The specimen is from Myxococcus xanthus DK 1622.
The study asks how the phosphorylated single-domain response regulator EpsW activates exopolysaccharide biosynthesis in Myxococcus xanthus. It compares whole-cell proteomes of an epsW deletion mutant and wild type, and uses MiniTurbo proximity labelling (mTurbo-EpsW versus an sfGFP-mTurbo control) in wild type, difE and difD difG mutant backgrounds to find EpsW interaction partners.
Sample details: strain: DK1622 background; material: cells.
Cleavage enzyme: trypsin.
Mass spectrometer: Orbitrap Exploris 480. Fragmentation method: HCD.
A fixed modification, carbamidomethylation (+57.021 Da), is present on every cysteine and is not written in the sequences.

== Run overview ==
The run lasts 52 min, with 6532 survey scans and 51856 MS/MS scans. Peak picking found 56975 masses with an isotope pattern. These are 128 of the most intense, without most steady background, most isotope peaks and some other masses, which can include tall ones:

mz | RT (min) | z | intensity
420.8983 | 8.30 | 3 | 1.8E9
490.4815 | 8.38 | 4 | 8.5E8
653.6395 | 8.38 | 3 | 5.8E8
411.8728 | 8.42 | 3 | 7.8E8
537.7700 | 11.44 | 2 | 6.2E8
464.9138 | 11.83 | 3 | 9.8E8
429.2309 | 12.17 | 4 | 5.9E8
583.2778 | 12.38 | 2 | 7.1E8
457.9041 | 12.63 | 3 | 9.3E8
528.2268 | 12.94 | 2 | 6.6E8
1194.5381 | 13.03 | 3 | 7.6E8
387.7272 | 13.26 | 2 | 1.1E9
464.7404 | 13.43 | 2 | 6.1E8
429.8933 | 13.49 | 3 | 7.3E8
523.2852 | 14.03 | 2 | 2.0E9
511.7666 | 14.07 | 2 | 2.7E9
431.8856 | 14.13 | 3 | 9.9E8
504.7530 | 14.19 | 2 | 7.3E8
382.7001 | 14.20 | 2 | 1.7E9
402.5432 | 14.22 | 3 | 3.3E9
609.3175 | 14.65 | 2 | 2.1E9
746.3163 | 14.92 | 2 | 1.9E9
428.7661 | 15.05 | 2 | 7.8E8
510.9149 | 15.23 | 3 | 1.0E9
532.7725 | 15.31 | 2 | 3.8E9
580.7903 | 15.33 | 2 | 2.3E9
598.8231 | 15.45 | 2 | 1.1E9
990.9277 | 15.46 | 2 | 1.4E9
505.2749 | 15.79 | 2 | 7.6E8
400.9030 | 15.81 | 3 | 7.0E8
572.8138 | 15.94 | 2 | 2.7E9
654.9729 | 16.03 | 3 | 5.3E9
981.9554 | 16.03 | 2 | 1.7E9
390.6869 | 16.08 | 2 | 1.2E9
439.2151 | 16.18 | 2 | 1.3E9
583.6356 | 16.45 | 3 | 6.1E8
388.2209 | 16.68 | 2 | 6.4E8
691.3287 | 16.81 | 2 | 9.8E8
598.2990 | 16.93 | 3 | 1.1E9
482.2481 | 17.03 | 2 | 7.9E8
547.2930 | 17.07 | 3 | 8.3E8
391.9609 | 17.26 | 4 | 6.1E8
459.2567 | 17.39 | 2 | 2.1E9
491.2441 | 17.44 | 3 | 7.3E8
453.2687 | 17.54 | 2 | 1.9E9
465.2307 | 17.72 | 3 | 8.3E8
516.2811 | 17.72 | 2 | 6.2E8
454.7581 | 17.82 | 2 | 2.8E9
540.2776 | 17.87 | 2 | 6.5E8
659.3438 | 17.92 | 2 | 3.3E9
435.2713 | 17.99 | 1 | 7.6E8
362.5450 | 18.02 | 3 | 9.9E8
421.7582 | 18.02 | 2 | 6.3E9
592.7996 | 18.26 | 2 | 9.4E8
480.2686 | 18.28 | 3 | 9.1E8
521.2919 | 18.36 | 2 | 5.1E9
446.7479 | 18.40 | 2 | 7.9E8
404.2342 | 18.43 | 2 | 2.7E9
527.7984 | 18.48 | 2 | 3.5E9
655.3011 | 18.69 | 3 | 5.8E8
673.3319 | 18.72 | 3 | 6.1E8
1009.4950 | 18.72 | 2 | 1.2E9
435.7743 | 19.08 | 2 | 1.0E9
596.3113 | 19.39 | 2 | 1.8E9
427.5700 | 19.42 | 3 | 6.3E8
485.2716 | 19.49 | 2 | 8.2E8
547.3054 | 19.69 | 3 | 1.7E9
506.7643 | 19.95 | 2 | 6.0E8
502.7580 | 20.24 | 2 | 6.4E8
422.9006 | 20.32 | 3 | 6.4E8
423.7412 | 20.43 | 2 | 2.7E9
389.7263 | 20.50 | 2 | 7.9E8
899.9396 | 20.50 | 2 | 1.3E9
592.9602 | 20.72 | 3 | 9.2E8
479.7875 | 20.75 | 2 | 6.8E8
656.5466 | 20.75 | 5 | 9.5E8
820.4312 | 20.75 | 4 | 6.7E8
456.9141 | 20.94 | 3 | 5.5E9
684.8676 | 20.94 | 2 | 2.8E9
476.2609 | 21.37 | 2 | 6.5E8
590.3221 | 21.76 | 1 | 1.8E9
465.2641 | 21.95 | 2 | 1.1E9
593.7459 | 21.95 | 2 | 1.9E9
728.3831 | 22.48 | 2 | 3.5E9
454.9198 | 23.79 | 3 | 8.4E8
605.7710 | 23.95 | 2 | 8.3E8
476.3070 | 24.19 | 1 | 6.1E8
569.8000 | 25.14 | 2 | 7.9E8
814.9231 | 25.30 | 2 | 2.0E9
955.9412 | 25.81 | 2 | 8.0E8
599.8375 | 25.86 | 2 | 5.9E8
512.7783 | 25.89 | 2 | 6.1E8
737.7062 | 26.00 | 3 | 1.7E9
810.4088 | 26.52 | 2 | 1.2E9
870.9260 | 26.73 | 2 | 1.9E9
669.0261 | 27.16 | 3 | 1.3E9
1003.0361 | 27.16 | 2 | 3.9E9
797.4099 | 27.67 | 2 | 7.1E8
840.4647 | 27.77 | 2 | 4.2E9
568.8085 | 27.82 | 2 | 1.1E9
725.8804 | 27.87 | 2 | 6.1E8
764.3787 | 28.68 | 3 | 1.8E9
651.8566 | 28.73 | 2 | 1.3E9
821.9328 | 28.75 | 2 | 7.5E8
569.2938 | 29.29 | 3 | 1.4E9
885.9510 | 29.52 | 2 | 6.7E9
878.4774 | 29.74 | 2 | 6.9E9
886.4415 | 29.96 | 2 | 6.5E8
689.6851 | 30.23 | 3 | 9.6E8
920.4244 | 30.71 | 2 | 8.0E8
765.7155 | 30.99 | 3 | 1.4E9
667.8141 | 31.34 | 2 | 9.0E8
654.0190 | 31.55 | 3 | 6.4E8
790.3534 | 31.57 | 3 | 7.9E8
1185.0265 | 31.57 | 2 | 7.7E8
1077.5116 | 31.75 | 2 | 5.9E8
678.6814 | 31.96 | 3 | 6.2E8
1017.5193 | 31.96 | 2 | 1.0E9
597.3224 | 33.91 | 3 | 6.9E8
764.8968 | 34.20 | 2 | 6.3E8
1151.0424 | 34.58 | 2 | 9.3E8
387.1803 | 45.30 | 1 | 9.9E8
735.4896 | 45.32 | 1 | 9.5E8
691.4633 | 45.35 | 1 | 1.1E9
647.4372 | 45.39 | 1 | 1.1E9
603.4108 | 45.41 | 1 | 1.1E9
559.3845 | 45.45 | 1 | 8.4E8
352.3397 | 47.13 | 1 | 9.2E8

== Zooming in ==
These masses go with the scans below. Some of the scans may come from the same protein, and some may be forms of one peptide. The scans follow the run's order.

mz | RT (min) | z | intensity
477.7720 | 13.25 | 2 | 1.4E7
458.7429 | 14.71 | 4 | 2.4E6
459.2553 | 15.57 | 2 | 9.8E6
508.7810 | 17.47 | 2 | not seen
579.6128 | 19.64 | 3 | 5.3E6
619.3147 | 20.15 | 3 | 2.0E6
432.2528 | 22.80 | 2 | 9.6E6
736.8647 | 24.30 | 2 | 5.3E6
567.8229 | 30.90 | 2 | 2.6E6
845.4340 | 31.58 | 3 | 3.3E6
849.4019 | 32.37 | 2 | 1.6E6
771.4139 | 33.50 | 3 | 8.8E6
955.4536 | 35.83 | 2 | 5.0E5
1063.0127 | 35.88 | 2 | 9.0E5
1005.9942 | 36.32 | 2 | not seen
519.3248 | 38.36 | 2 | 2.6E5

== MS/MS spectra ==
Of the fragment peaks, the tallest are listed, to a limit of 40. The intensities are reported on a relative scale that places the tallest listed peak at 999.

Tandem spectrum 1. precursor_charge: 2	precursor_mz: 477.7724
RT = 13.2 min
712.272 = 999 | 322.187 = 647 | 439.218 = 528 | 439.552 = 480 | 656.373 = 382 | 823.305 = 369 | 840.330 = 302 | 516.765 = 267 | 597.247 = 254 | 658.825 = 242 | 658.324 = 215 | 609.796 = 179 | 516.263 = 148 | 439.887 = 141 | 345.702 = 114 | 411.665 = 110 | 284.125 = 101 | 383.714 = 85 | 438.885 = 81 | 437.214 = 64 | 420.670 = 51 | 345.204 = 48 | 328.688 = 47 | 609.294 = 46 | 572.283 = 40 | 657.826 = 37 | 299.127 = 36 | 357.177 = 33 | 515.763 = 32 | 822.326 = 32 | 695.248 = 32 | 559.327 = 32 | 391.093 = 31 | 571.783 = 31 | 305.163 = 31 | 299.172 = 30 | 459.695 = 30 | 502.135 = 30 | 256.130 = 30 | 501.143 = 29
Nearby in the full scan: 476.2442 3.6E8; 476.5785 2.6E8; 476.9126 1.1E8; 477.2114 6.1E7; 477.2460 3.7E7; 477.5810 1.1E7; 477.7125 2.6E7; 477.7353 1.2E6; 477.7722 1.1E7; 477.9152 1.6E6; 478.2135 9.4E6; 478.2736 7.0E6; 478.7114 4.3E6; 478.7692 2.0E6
Fragment assignments:
559.327  y5
656.373  y6 +P
328.688  y6^2
299.172  b3 +VAQ
383.714  y7-H2O^2
Peptide candidates:
1) VAQPVDVAR | 0.90
Protein: NAD dependent epimerase/dehydratase family protein (MXAN_4370, Q1D480)
Further peaks fit a co-eluting peptide: LQDCDFR (2+), giving y2 322.187, b3 357.177, y3 437.214, y4 597.247, y5 712.272, y6 840.330

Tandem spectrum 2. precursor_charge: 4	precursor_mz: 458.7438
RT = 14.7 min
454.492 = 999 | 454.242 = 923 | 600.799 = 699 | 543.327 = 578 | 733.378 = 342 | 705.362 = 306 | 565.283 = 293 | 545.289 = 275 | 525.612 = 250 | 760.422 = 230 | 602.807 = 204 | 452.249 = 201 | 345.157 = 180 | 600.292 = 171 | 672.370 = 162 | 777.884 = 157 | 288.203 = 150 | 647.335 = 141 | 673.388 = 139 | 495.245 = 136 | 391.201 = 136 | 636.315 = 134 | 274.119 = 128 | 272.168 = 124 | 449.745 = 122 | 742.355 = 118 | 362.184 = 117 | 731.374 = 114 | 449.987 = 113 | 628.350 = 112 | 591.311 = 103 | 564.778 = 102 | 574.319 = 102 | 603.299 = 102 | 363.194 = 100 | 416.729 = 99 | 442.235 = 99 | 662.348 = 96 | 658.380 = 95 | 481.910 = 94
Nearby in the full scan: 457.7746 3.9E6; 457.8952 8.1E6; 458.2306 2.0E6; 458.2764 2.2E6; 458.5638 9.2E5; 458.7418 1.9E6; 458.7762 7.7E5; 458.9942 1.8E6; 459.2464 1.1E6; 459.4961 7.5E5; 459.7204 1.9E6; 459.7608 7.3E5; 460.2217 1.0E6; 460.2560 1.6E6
Fragment assignments: no ion series assigned
Peptide candidates: no confident match

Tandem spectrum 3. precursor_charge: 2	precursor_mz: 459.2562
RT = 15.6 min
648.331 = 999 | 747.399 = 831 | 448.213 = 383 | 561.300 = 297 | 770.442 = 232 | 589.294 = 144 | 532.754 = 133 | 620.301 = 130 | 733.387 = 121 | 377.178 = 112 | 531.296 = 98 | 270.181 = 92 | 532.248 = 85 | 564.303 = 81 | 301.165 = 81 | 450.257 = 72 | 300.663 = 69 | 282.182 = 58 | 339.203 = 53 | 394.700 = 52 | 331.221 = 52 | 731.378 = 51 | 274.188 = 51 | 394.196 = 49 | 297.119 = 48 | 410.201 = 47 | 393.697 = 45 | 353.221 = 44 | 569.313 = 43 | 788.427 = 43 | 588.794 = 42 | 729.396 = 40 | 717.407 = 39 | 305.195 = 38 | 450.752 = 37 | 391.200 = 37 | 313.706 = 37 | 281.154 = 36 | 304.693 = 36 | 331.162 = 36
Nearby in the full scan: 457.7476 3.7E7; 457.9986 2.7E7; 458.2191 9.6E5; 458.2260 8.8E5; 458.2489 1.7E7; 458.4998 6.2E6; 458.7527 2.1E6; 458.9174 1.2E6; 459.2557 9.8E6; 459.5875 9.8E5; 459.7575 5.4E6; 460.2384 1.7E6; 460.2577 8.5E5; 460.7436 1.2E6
Fragment assignments:
377.178  y3 +SDR
448.213  y4 +A
561.300  y5 +L
281.154  y5^2
648.331  y6 +S
747.399  y7 +V
270.181  b3 +AVV
729.396  y7-H2O
339.203  b4-H2O
Peptide candidates:
1) AVVSLASDR | 0.99
Protein: NAD dependent epimerase/dehydratase family protein (MXAN_4370, Q1D480)

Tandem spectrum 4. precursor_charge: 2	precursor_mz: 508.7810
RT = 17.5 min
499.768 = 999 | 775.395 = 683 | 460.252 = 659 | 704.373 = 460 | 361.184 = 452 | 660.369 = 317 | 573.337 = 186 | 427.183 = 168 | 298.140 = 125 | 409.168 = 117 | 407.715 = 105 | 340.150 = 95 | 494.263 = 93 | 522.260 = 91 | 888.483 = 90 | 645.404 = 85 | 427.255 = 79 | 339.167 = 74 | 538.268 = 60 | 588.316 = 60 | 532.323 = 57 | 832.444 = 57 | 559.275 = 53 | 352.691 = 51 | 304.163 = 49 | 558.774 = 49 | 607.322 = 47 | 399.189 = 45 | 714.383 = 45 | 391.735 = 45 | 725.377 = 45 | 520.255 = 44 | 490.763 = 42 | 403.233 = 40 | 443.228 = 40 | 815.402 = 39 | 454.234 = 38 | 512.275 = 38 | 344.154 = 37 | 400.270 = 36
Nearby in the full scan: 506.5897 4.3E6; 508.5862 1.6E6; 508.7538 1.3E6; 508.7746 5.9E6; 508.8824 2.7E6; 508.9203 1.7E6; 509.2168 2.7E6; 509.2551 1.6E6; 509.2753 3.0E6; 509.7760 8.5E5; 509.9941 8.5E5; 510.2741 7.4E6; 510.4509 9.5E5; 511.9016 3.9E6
Fragment assignments:
304.163  y2 +ER
403.233  y3 +V
607.322  y5 +GF
704.373  y6 +P
352.691  y6^2
832.444  y7 +Q
815.402  y7-NH3
407.715  y7-H2O^2
443.228  y8-H2O^2
Peptide candidates:
1) LAQPGFVER | 0.95
Protein: NAD dependent epimerase/dehydratase family protein (MXAN_4370, Q1D480)

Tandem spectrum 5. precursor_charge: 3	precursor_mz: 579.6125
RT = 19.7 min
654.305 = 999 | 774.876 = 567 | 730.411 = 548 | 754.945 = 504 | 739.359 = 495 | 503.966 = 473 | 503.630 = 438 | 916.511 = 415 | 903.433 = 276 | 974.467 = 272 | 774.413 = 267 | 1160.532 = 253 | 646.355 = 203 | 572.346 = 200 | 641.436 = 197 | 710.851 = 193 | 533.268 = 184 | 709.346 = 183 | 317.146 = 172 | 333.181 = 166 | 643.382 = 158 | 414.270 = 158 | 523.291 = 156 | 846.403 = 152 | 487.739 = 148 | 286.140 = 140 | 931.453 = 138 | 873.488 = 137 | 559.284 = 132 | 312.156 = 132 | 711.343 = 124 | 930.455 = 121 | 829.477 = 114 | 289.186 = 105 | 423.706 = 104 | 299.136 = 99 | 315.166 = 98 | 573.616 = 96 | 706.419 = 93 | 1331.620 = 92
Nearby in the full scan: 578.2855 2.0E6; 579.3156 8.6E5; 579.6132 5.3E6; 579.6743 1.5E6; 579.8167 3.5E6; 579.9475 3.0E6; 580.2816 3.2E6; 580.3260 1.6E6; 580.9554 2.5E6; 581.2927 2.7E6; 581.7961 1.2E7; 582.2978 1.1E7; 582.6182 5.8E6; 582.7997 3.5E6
Fragment assignments:
289.186  y3 +AAK
523.291  y5 +YA
709.346  y7 +AD
846.403  y8 +H
423.706  y8^2
903.433  y9 +G
974.467  y10 +A
487.739  y10^2
1160.532  y12 +GE
654.305  y13^2 +F
710.851  y14^2 +L
739.359  y15^2 +G
774.876  y16^2 +A
317.146  b4
299.136  b4-H2O
559.284  b6-H2O
573.616  p-H2O^3
Peptide candidates:
1) STAGLFGEAGHADYAAAK | 0.99
Protein: NAD dependent epimerase/dehydratase family protein (MXAN_4370, Q1D480)

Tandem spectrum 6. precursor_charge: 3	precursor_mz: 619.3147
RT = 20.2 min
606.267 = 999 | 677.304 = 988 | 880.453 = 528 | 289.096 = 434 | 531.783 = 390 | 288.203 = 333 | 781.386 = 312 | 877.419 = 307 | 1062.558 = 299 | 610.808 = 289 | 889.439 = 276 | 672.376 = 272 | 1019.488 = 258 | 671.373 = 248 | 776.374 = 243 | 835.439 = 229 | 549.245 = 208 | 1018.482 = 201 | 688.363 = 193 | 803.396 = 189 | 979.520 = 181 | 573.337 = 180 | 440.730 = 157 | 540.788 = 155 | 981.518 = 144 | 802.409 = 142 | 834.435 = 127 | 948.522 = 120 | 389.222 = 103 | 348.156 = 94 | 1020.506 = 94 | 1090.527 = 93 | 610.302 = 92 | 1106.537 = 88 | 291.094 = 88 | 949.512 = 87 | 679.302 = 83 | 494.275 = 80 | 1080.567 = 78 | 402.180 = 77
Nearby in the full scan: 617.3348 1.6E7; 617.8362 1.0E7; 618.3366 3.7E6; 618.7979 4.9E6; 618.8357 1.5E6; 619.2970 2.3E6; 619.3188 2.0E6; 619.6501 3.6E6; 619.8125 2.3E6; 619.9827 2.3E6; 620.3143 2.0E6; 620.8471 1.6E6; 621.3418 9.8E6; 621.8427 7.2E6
Fragment assignments:
549.245  y5
606.267  y6 +G
677.304  y7 +A
776.374  y8 +V
877.419  y9 +T
494.275  b5
781.386  b8 +TGE
880.453  b9 +V
440.730  b9^2
979.520  b10 +V
1080.567  b11 +T
540.788  b11^2
1062.558  b11-H2O
531.783  b11-H2O^2
Peptide candidates:
1) ISGHVTGEVVTVAGGMEGR | 0.90
Protein: NAD dependent epimerase/dehydratase family protein (MXAN_4370, Q1D480)
Further peaks fit a co-eluting peptide: CGALYPENLAK (2+), giving b3 289.096, b4 402.180, y6 671.373, y7 834.435

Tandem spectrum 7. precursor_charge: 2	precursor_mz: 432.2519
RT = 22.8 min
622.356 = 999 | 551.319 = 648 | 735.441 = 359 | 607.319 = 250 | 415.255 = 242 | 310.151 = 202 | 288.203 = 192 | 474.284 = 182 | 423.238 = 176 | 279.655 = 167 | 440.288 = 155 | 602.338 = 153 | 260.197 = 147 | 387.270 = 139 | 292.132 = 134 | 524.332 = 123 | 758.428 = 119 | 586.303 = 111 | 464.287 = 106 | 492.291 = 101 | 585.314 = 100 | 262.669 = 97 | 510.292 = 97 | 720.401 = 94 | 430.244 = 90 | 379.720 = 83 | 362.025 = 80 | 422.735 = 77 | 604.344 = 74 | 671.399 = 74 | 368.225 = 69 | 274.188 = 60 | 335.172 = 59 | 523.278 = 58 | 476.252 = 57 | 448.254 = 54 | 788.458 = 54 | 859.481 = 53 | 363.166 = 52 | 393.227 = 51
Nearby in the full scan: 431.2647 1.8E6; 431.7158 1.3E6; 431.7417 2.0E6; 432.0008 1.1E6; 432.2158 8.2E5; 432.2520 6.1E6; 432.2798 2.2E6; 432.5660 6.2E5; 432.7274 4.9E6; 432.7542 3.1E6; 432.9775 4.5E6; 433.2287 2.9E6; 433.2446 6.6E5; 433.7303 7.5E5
Fragment assignments:
260.197  y2 +LK
464.287  y4 +GF
551.319  y5 +S
622.356  y6 +A
735.441  y7 +L
368.225  y7^2
604.344  y6-H2O
586.303  b7-H2O
292.132  internal-SGF
363.166  internal-ASGF
Peptide candidates:
1) GALASGFLK | 0.99
Protein: NAD dependent epimerase/dehydratase family protein (MXAN_4370, Q1D480)

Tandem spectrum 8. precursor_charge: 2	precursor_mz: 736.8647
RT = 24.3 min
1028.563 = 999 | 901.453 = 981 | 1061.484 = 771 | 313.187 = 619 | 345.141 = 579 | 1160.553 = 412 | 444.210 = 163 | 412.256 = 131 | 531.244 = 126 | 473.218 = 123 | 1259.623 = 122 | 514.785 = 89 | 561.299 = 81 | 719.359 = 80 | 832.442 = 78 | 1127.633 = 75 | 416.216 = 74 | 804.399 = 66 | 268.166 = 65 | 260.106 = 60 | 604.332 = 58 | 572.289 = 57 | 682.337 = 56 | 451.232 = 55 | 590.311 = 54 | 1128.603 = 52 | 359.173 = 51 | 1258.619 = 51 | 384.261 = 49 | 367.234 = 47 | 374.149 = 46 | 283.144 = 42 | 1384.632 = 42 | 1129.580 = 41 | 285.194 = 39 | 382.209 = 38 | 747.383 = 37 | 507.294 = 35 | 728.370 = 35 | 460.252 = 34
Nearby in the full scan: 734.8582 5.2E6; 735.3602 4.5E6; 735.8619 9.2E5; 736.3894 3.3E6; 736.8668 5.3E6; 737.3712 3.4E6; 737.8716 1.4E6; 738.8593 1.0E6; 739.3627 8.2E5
Fragment assignments:
460.252  y4
561.299  y5 +T
747.383  y6 +W
804.399  y7 +G
901.453  y8 +P
451.232  y8^2
1061.484  y9 +C
531.244  y9^2
1160.553  y10 +V
1259.623  y11 +V
313.187  b3 +VNV
412.256  b4 +V
572.289  b5 +C
285.194  a3
384.261  a4
260.106  internal-VC
359.173  internal-VVC
473.218  internal-NVVC
Peptide candidates:
1) VNVVCPGWTAVDR | 0.90
Protein: NAD dependent epimerase/dehydratase family protein (MXAN_4370, Q1D480)

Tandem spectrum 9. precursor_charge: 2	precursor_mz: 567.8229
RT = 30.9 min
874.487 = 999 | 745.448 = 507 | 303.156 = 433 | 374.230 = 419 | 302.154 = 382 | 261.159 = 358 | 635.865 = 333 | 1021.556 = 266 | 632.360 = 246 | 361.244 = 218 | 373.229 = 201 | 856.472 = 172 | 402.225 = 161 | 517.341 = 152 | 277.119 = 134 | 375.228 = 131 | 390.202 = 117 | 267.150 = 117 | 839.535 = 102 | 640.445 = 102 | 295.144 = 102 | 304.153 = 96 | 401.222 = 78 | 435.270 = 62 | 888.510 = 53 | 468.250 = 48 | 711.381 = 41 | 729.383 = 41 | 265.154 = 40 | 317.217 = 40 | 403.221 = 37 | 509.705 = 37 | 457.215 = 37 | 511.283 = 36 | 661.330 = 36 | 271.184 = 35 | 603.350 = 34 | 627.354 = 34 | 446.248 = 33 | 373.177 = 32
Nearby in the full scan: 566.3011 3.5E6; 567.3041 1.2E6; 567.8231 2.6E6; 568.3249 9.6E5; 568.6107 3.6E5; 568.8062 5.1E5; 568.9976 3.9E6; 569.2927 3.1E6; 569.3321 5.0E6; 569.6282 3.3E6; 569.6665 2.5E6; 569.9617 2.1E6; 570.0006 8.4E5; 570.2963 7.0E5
Fragment assignments:
361.244  y3 +TLK
632.360  y6 +DGV
745.448  y7 +L
373.229  y7^2
874.487  y8 +E
1021.556  y9 +F
511.283  y9^2
261.159  b2 +LF
390.202  b3 +E
856.472  y8-H2O
277.119  internal-FE
Peptide candidates:
1) LFELDGVTLK | 0.99
Protein: ATP-dependent Clp protease ATP-binding subunit ClpX (clpX, Q9X5N1)

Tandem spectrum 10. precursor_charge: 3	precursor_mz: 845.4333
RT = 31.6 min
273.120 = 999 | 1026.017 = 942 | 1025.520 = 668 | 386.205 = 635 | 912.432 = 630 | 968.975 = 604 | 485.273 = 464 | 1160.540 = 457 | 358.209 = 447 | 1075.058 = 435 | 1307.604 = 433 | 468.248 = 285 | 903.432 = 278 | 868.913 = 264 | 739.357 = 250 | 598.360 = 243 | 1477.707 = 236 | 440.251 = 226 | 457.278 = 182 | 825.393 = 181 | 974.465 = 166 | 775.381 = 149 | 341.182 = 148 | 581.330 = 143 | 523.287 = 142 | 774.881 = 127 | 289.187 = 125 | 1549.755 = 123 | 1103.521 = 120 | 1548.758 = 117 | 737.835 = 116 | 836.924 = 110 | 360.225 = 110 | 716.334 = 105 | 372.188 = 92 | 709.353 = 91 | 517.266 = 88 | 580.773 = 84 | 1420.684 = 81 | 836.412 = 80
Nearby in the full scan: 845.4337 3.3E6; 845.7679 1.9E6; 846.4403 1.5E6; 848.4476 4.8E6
Against scan 5, this peptide measures about 797.46 Da heavier. Shared peaks include scan 5's y3, y5, y7, y9, y10, y12, y15^2 and y16^2.
Fragment assignments:
289.187  y3 +AAK
360.225  y4 +A
523.287  y5 +Y
709.353  y7 +AD
903.432  y9 +GH
974.465  y10 +A
1103.521  y11 +E
1160.540  y12 +G
580.773  y12^2
1307.604  y13 +F
1420.684  y14 +L
1477.707  y15 +G
739.357  y15^2
1548.758  y16 +A
774.881  y16^2
825.393  y17^2 +T
868.913  y18^2 +S
912.432  y19^2 +S
968.975  y20^2 +I
1025.520  y21^2 +I
1075.058  y22^2 +V
273.120  b3 +TGN
386.205  b4 +I
485.273  b5 +V
598.360  b6 +I
468.248  b5-NH3
581.330  b6-NH3
358.209  a4
457.278  a5
775.381  y16^2 M+1
1026.017  y21^2 M+1
1549.755  y16 M+1
Peptide candidates:
1) TGNIVIISSTAGLFGEAGHADYAAAK | 0.99
Protein: NAD dependent epimerase/dehydratase family protein (MXAN_4370, Q1D480)

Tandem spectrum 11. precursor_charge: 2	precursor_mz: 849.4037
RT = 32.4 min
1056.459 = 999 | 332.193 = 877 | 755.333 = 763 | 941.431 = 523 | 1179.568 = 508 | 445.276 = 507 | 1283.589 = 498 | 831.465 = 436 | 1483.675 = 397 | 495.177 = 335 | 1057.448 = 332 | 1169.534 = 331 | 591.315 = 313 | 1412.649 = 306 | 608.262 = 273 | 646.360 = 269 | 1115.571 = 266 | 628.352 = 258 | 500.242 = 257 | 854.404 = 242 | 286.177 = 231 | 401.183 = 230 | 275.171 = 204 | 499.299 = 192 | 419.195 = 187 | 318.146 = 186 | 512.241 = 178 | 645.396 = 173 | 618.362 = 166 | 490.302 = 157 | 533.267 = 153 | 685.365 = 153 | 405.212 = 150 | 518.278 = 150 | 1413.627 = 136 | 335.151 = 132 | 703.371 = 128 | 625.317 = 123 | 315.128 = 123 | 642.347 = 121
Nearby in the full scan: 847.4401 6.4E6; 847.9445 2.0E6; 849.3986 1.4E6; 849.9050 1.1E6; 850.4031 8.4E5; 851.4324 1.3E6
Fragment assignments:
335.151  y2 +CR
495.177  y3 +C
608.262  y4 +L
755.333  y5 +F
854.404  y6 +V
941.431  y7 +S
1056.459  y8 +D
1169.534  y9 +L
1283.589  y10 +N
1412.649  y11 +E
1483.675  y12 +A
286.177  b3 +TLA
642.347  b6 +ENL
512.241  b5-NH3
625.317  b6-NH3
315.128  internal-AEN
Peptide candidates:
1) TLAENLDSVFLCCR | 0.99
Protein: NAD dependent epimerase/dehydratase family protein (MXAN_4370, Q1D480)

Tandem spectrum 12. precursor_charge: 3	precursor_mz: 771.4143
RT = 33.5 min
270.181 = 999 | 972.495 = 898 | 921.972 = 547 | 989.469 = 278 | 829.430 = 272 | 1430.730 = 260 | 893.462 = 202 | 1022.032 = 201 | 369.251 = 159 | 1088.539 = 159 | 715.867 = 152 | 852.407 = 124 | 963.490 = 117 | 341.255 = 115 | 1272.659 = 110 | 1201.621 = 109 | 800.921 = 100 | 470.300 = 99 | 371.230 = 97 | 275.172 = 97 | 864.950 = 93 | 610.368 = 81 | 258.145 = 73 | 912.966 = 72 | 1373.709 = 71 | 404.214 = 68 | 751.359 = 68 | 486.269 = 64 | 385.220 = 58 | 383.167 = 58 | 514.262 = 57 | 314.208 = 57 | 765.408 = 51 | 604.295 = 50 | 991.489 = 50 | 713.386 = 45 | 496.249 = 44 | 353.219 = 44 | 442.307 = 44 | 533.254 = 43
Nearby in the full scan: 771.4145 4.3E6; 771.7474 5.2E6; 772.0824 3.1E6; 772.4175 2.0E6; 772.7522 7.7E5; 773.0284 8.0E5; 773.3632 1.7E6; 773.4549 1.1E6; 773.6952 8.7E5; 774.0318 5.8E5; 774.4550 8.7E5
Fragment assignments:
275.172  y3 +GAK
404.214  y4 +E
533.254  y5 +E
604.295  y6 +A
751.359  y7 +F
852.407  y8 +T
989.469  y9 +H
1088.539  y10 +V
1201.621  y11 +L
1272.659  y12 +A
1373.709  y13 +T
1430.730  y14 +G
715.867  y14^2
800.921  y16^2 +GI
829.430  y17^2 +G
864.950  y18^2 +A
893.462  y19^2 +G
921.972  y20^2 +G
972.495  y21^2 +T
1022.032  y22^2 +V
270.181  b3 +GVL
369.251  b4 +V
470.300  b5 +T
258.145  y3-NH3
912.966  y20-H2O^2
963.490  y21-H2O^2
341.255  a4
765.408  p-H2O^3
314.208  internal-LVT
371.230  internal-LVTG
Peptide candidates:
1) GVLVTGGAGGIGTALVHTFAEEGAK | 0.99
Protein: NAD dependent epimerase/dehydratase family protein (MXAN_4370, Q1D480)

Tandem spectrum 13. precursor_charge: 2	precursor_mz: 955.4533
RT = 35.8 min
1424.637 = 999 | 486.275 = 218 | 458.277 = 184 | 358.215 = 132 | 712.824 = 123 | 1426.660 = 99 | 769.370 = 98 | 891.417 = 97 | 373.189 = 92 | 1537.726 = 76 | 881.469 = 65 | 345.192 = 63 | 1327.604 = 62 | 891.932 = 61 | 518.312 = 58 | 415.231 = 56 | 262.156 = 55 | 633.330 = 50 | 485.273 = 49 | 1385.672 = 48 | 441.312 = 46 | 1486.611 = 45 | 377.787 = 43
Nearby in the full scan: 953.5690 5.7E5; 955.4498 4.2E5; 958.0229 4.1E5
Fragment assignments:
518.312  y4
633.330  y5 +D
881.469  y7 +TF
1327.604  y11
1424.637  y12 +P
712.824  y12^2
1537.726  y13 +L
769.370  y13^2
891.417  y15^2 +PF
373.189  b4
486.275  b5 +L
345.192  a4
458.277  a5
358.215  internal-PFL
Peptide candidates:
1) GAPFLPSDEDTFDVMLR | 0.90
Protein: Maltokinase (MXAN_3683, Q1D653)

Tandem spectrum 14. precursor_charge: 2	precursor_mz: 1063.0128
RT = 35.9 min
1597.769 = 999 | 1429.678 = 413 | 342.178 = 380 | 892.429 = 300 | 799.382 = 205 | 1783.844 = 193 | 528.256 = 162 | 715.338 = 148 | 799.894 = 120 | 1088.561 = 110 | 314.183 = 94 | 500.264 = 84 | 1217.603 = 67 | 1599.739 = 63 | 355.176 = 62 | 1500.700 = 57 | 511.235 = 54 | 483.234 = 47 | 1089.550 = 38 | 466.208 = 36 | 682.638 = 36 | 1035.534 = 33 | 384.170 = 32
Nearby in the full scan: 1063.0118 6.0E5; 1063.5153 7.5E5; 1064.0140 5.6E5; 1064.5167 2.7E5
Fragment assignments:
892.429  y7
1088.561  y9 +PV
1217.603  y10 +E
1429.678  y12 +PD
715.338  y12^2
1500.700  y13 +A
1597.769  y14 +P
799.382  y14^2
1783.844  y15 +W
342.178  b4
528.256  b5 +W
511.235  b5-NH3
314.183  a4
500.264  a5
355.176  internal-WPA
Peptide candidates:
1) NAGVWPAPDEPVWEMSLAR | 0.90
Protein: NAD dependent epimerase/dehydratase family protein (MXAN_4370, Q1D480)

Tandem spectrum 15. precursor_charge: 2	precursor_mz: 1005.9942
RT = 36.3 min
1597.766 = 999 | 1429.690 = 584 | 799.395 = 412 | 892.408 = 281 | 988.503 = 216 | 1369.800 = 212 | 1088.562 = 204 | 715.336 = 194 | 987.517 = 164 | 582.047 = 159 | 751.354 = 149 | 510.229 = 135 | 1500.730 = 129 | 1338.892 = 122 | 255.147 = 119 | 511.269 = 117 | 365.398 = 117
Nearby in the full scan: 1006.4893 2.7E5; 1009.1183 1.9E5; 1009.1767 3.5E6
Relative to scan 14, the neutral mass is about 114.04 Da lighter. Shared peaks include that scan's y9, y12, y12^2, y13, y14 and y14^2.
Fragment assignments:
1088.562  y9
1429.690  y12 +PDE
715.336  y12^2
1500.730  y13 +A
1597.766  y14 +P
799.395  y14^2
511.269  b5
Peptide candidates:
1) AGVWPAPDEPVWEMSLAR | 0.60
2) another sequence or form | 0.40
Protein: NAD dependent epimerase/dehydratase family protein (MXAN_4370, Q1D480), if the peptide is right

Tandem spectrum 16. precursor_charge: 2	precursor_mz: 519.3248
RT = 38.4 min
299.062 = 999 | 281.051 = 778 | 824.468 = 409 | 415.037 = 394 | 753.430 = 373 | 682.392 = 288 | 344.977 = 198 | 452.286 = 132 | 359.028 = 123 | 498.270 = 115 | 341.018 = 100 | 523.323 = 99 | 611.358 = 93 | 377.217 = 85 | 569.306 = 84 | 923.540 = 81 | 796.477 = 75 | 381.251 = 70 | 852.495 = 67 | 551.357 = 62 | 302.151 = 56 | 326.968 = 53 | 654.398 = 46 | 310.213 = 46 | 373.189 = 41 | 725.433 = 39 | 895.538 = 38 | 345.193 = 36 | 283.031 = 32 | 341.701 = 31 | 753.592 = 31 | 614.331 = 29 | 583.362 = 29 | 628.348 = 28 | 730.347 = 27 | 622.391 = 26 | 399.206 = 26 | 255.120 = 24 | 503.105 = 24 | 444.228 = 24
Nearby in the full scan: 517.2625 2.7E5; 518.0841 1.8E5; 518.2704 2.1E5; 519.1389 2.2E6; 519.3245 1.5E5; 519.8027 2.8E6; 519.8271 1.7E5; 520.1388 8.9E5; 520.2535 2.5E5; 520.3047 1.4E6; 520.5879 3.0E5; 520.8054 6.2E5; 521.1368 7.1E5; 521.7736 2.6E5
Fragment assignments:
310.213  b3 +LVP
381.251  b4 +A
452.286  b5 +A
551.357  b6 +V
622.391  b7 +A
Peptide candidates:
1) LVPAAVAALGR | 0.30
2) another sequence or form | 0.70
Protein: NAD dependent epimerase/dehydratase family protein (MXAN_4370, Q1D480), if the peptide is right

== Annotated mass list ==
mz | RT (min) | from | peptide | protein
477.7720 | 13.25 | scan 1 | VAQPVDVAR | NAD dependent epimerase/dehydratase family protein (Q1D480)
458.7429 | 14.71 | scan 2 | unlabelled | -
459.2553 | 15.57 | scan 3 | AVVSLASDR | NAD dependent epimerase/dehydratase family protein (Q1D480)
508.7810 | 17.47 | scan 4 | LAQPGFVER | NAD dependent epimerase/dehydratase family protein (Q1D480)
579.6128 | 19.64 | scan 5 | STAGLFGEAGHADYAAAK | NAD dependent epimerase/dehydratase family protein (Q1D480)
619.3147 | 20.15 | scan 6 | ISGHVTGEVVTVAGGMEGR | NAD dependent epimerase/dehydratase family protein (Q1D480)
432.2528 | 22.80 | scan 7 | GALASGFLK | NAD dependent epimerase/dehydratase family protein (Q1D480)
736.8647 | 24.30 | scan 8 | VNVVCPGWTAVDR | NAD dependent epimerase/dehydratase family protein (Q1D480)
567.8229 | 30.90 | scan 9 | LFELDGVTLK | clpX
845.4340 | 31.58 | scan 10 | TGNIVIISSTAGLFGEAGHADYAAAK | NAD dependent epimerase/dehydratase family protein (Q1D480)
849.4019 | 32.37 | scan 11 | TLAENLDSVFLCCR | NAD dependent epimerase/dehydratase family protein (Q1D480)
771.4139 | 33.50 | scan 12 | GVLVTGGAGGIGTALVHTFAEEGAK | NAD dependent epimerase/dehydratase family protein (Q1D480)
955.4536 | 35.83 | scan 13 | GAPFLPSDEDTFDVMLR | Maltokinase (Q1D653)
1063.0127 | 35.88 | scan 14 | NAGVWPAPDEPVWEMSLAR | NAD dependent epimerase/dehydratase family protein (Q1D480)
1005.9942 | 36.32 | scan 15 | AGVWPAPDEPVWEMSLAR (uncertain) | NAD dependent epimerase/dehydratase family protein (Q1D480), if the peptide is right
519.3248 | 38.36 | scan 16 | LVPAAVAALGR (only a guess) | NAD dependent epimerase/dehydratase family protein (Q1D480), if the peptide is right

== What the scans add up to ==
- Scans 1, 3, 4, 5, 6, 7, 8, 10, 11, 12 and 14: 11 peptides of NAD dependent epimerase/dehydratase family protein (MXAN_4370, Q1D480). These scans cover residues 9-33, 87-105, 109-122, 133-167, 182-194, 199-207 and 217-253 of its 258 residues. Scans 15 and 16 may belong here too.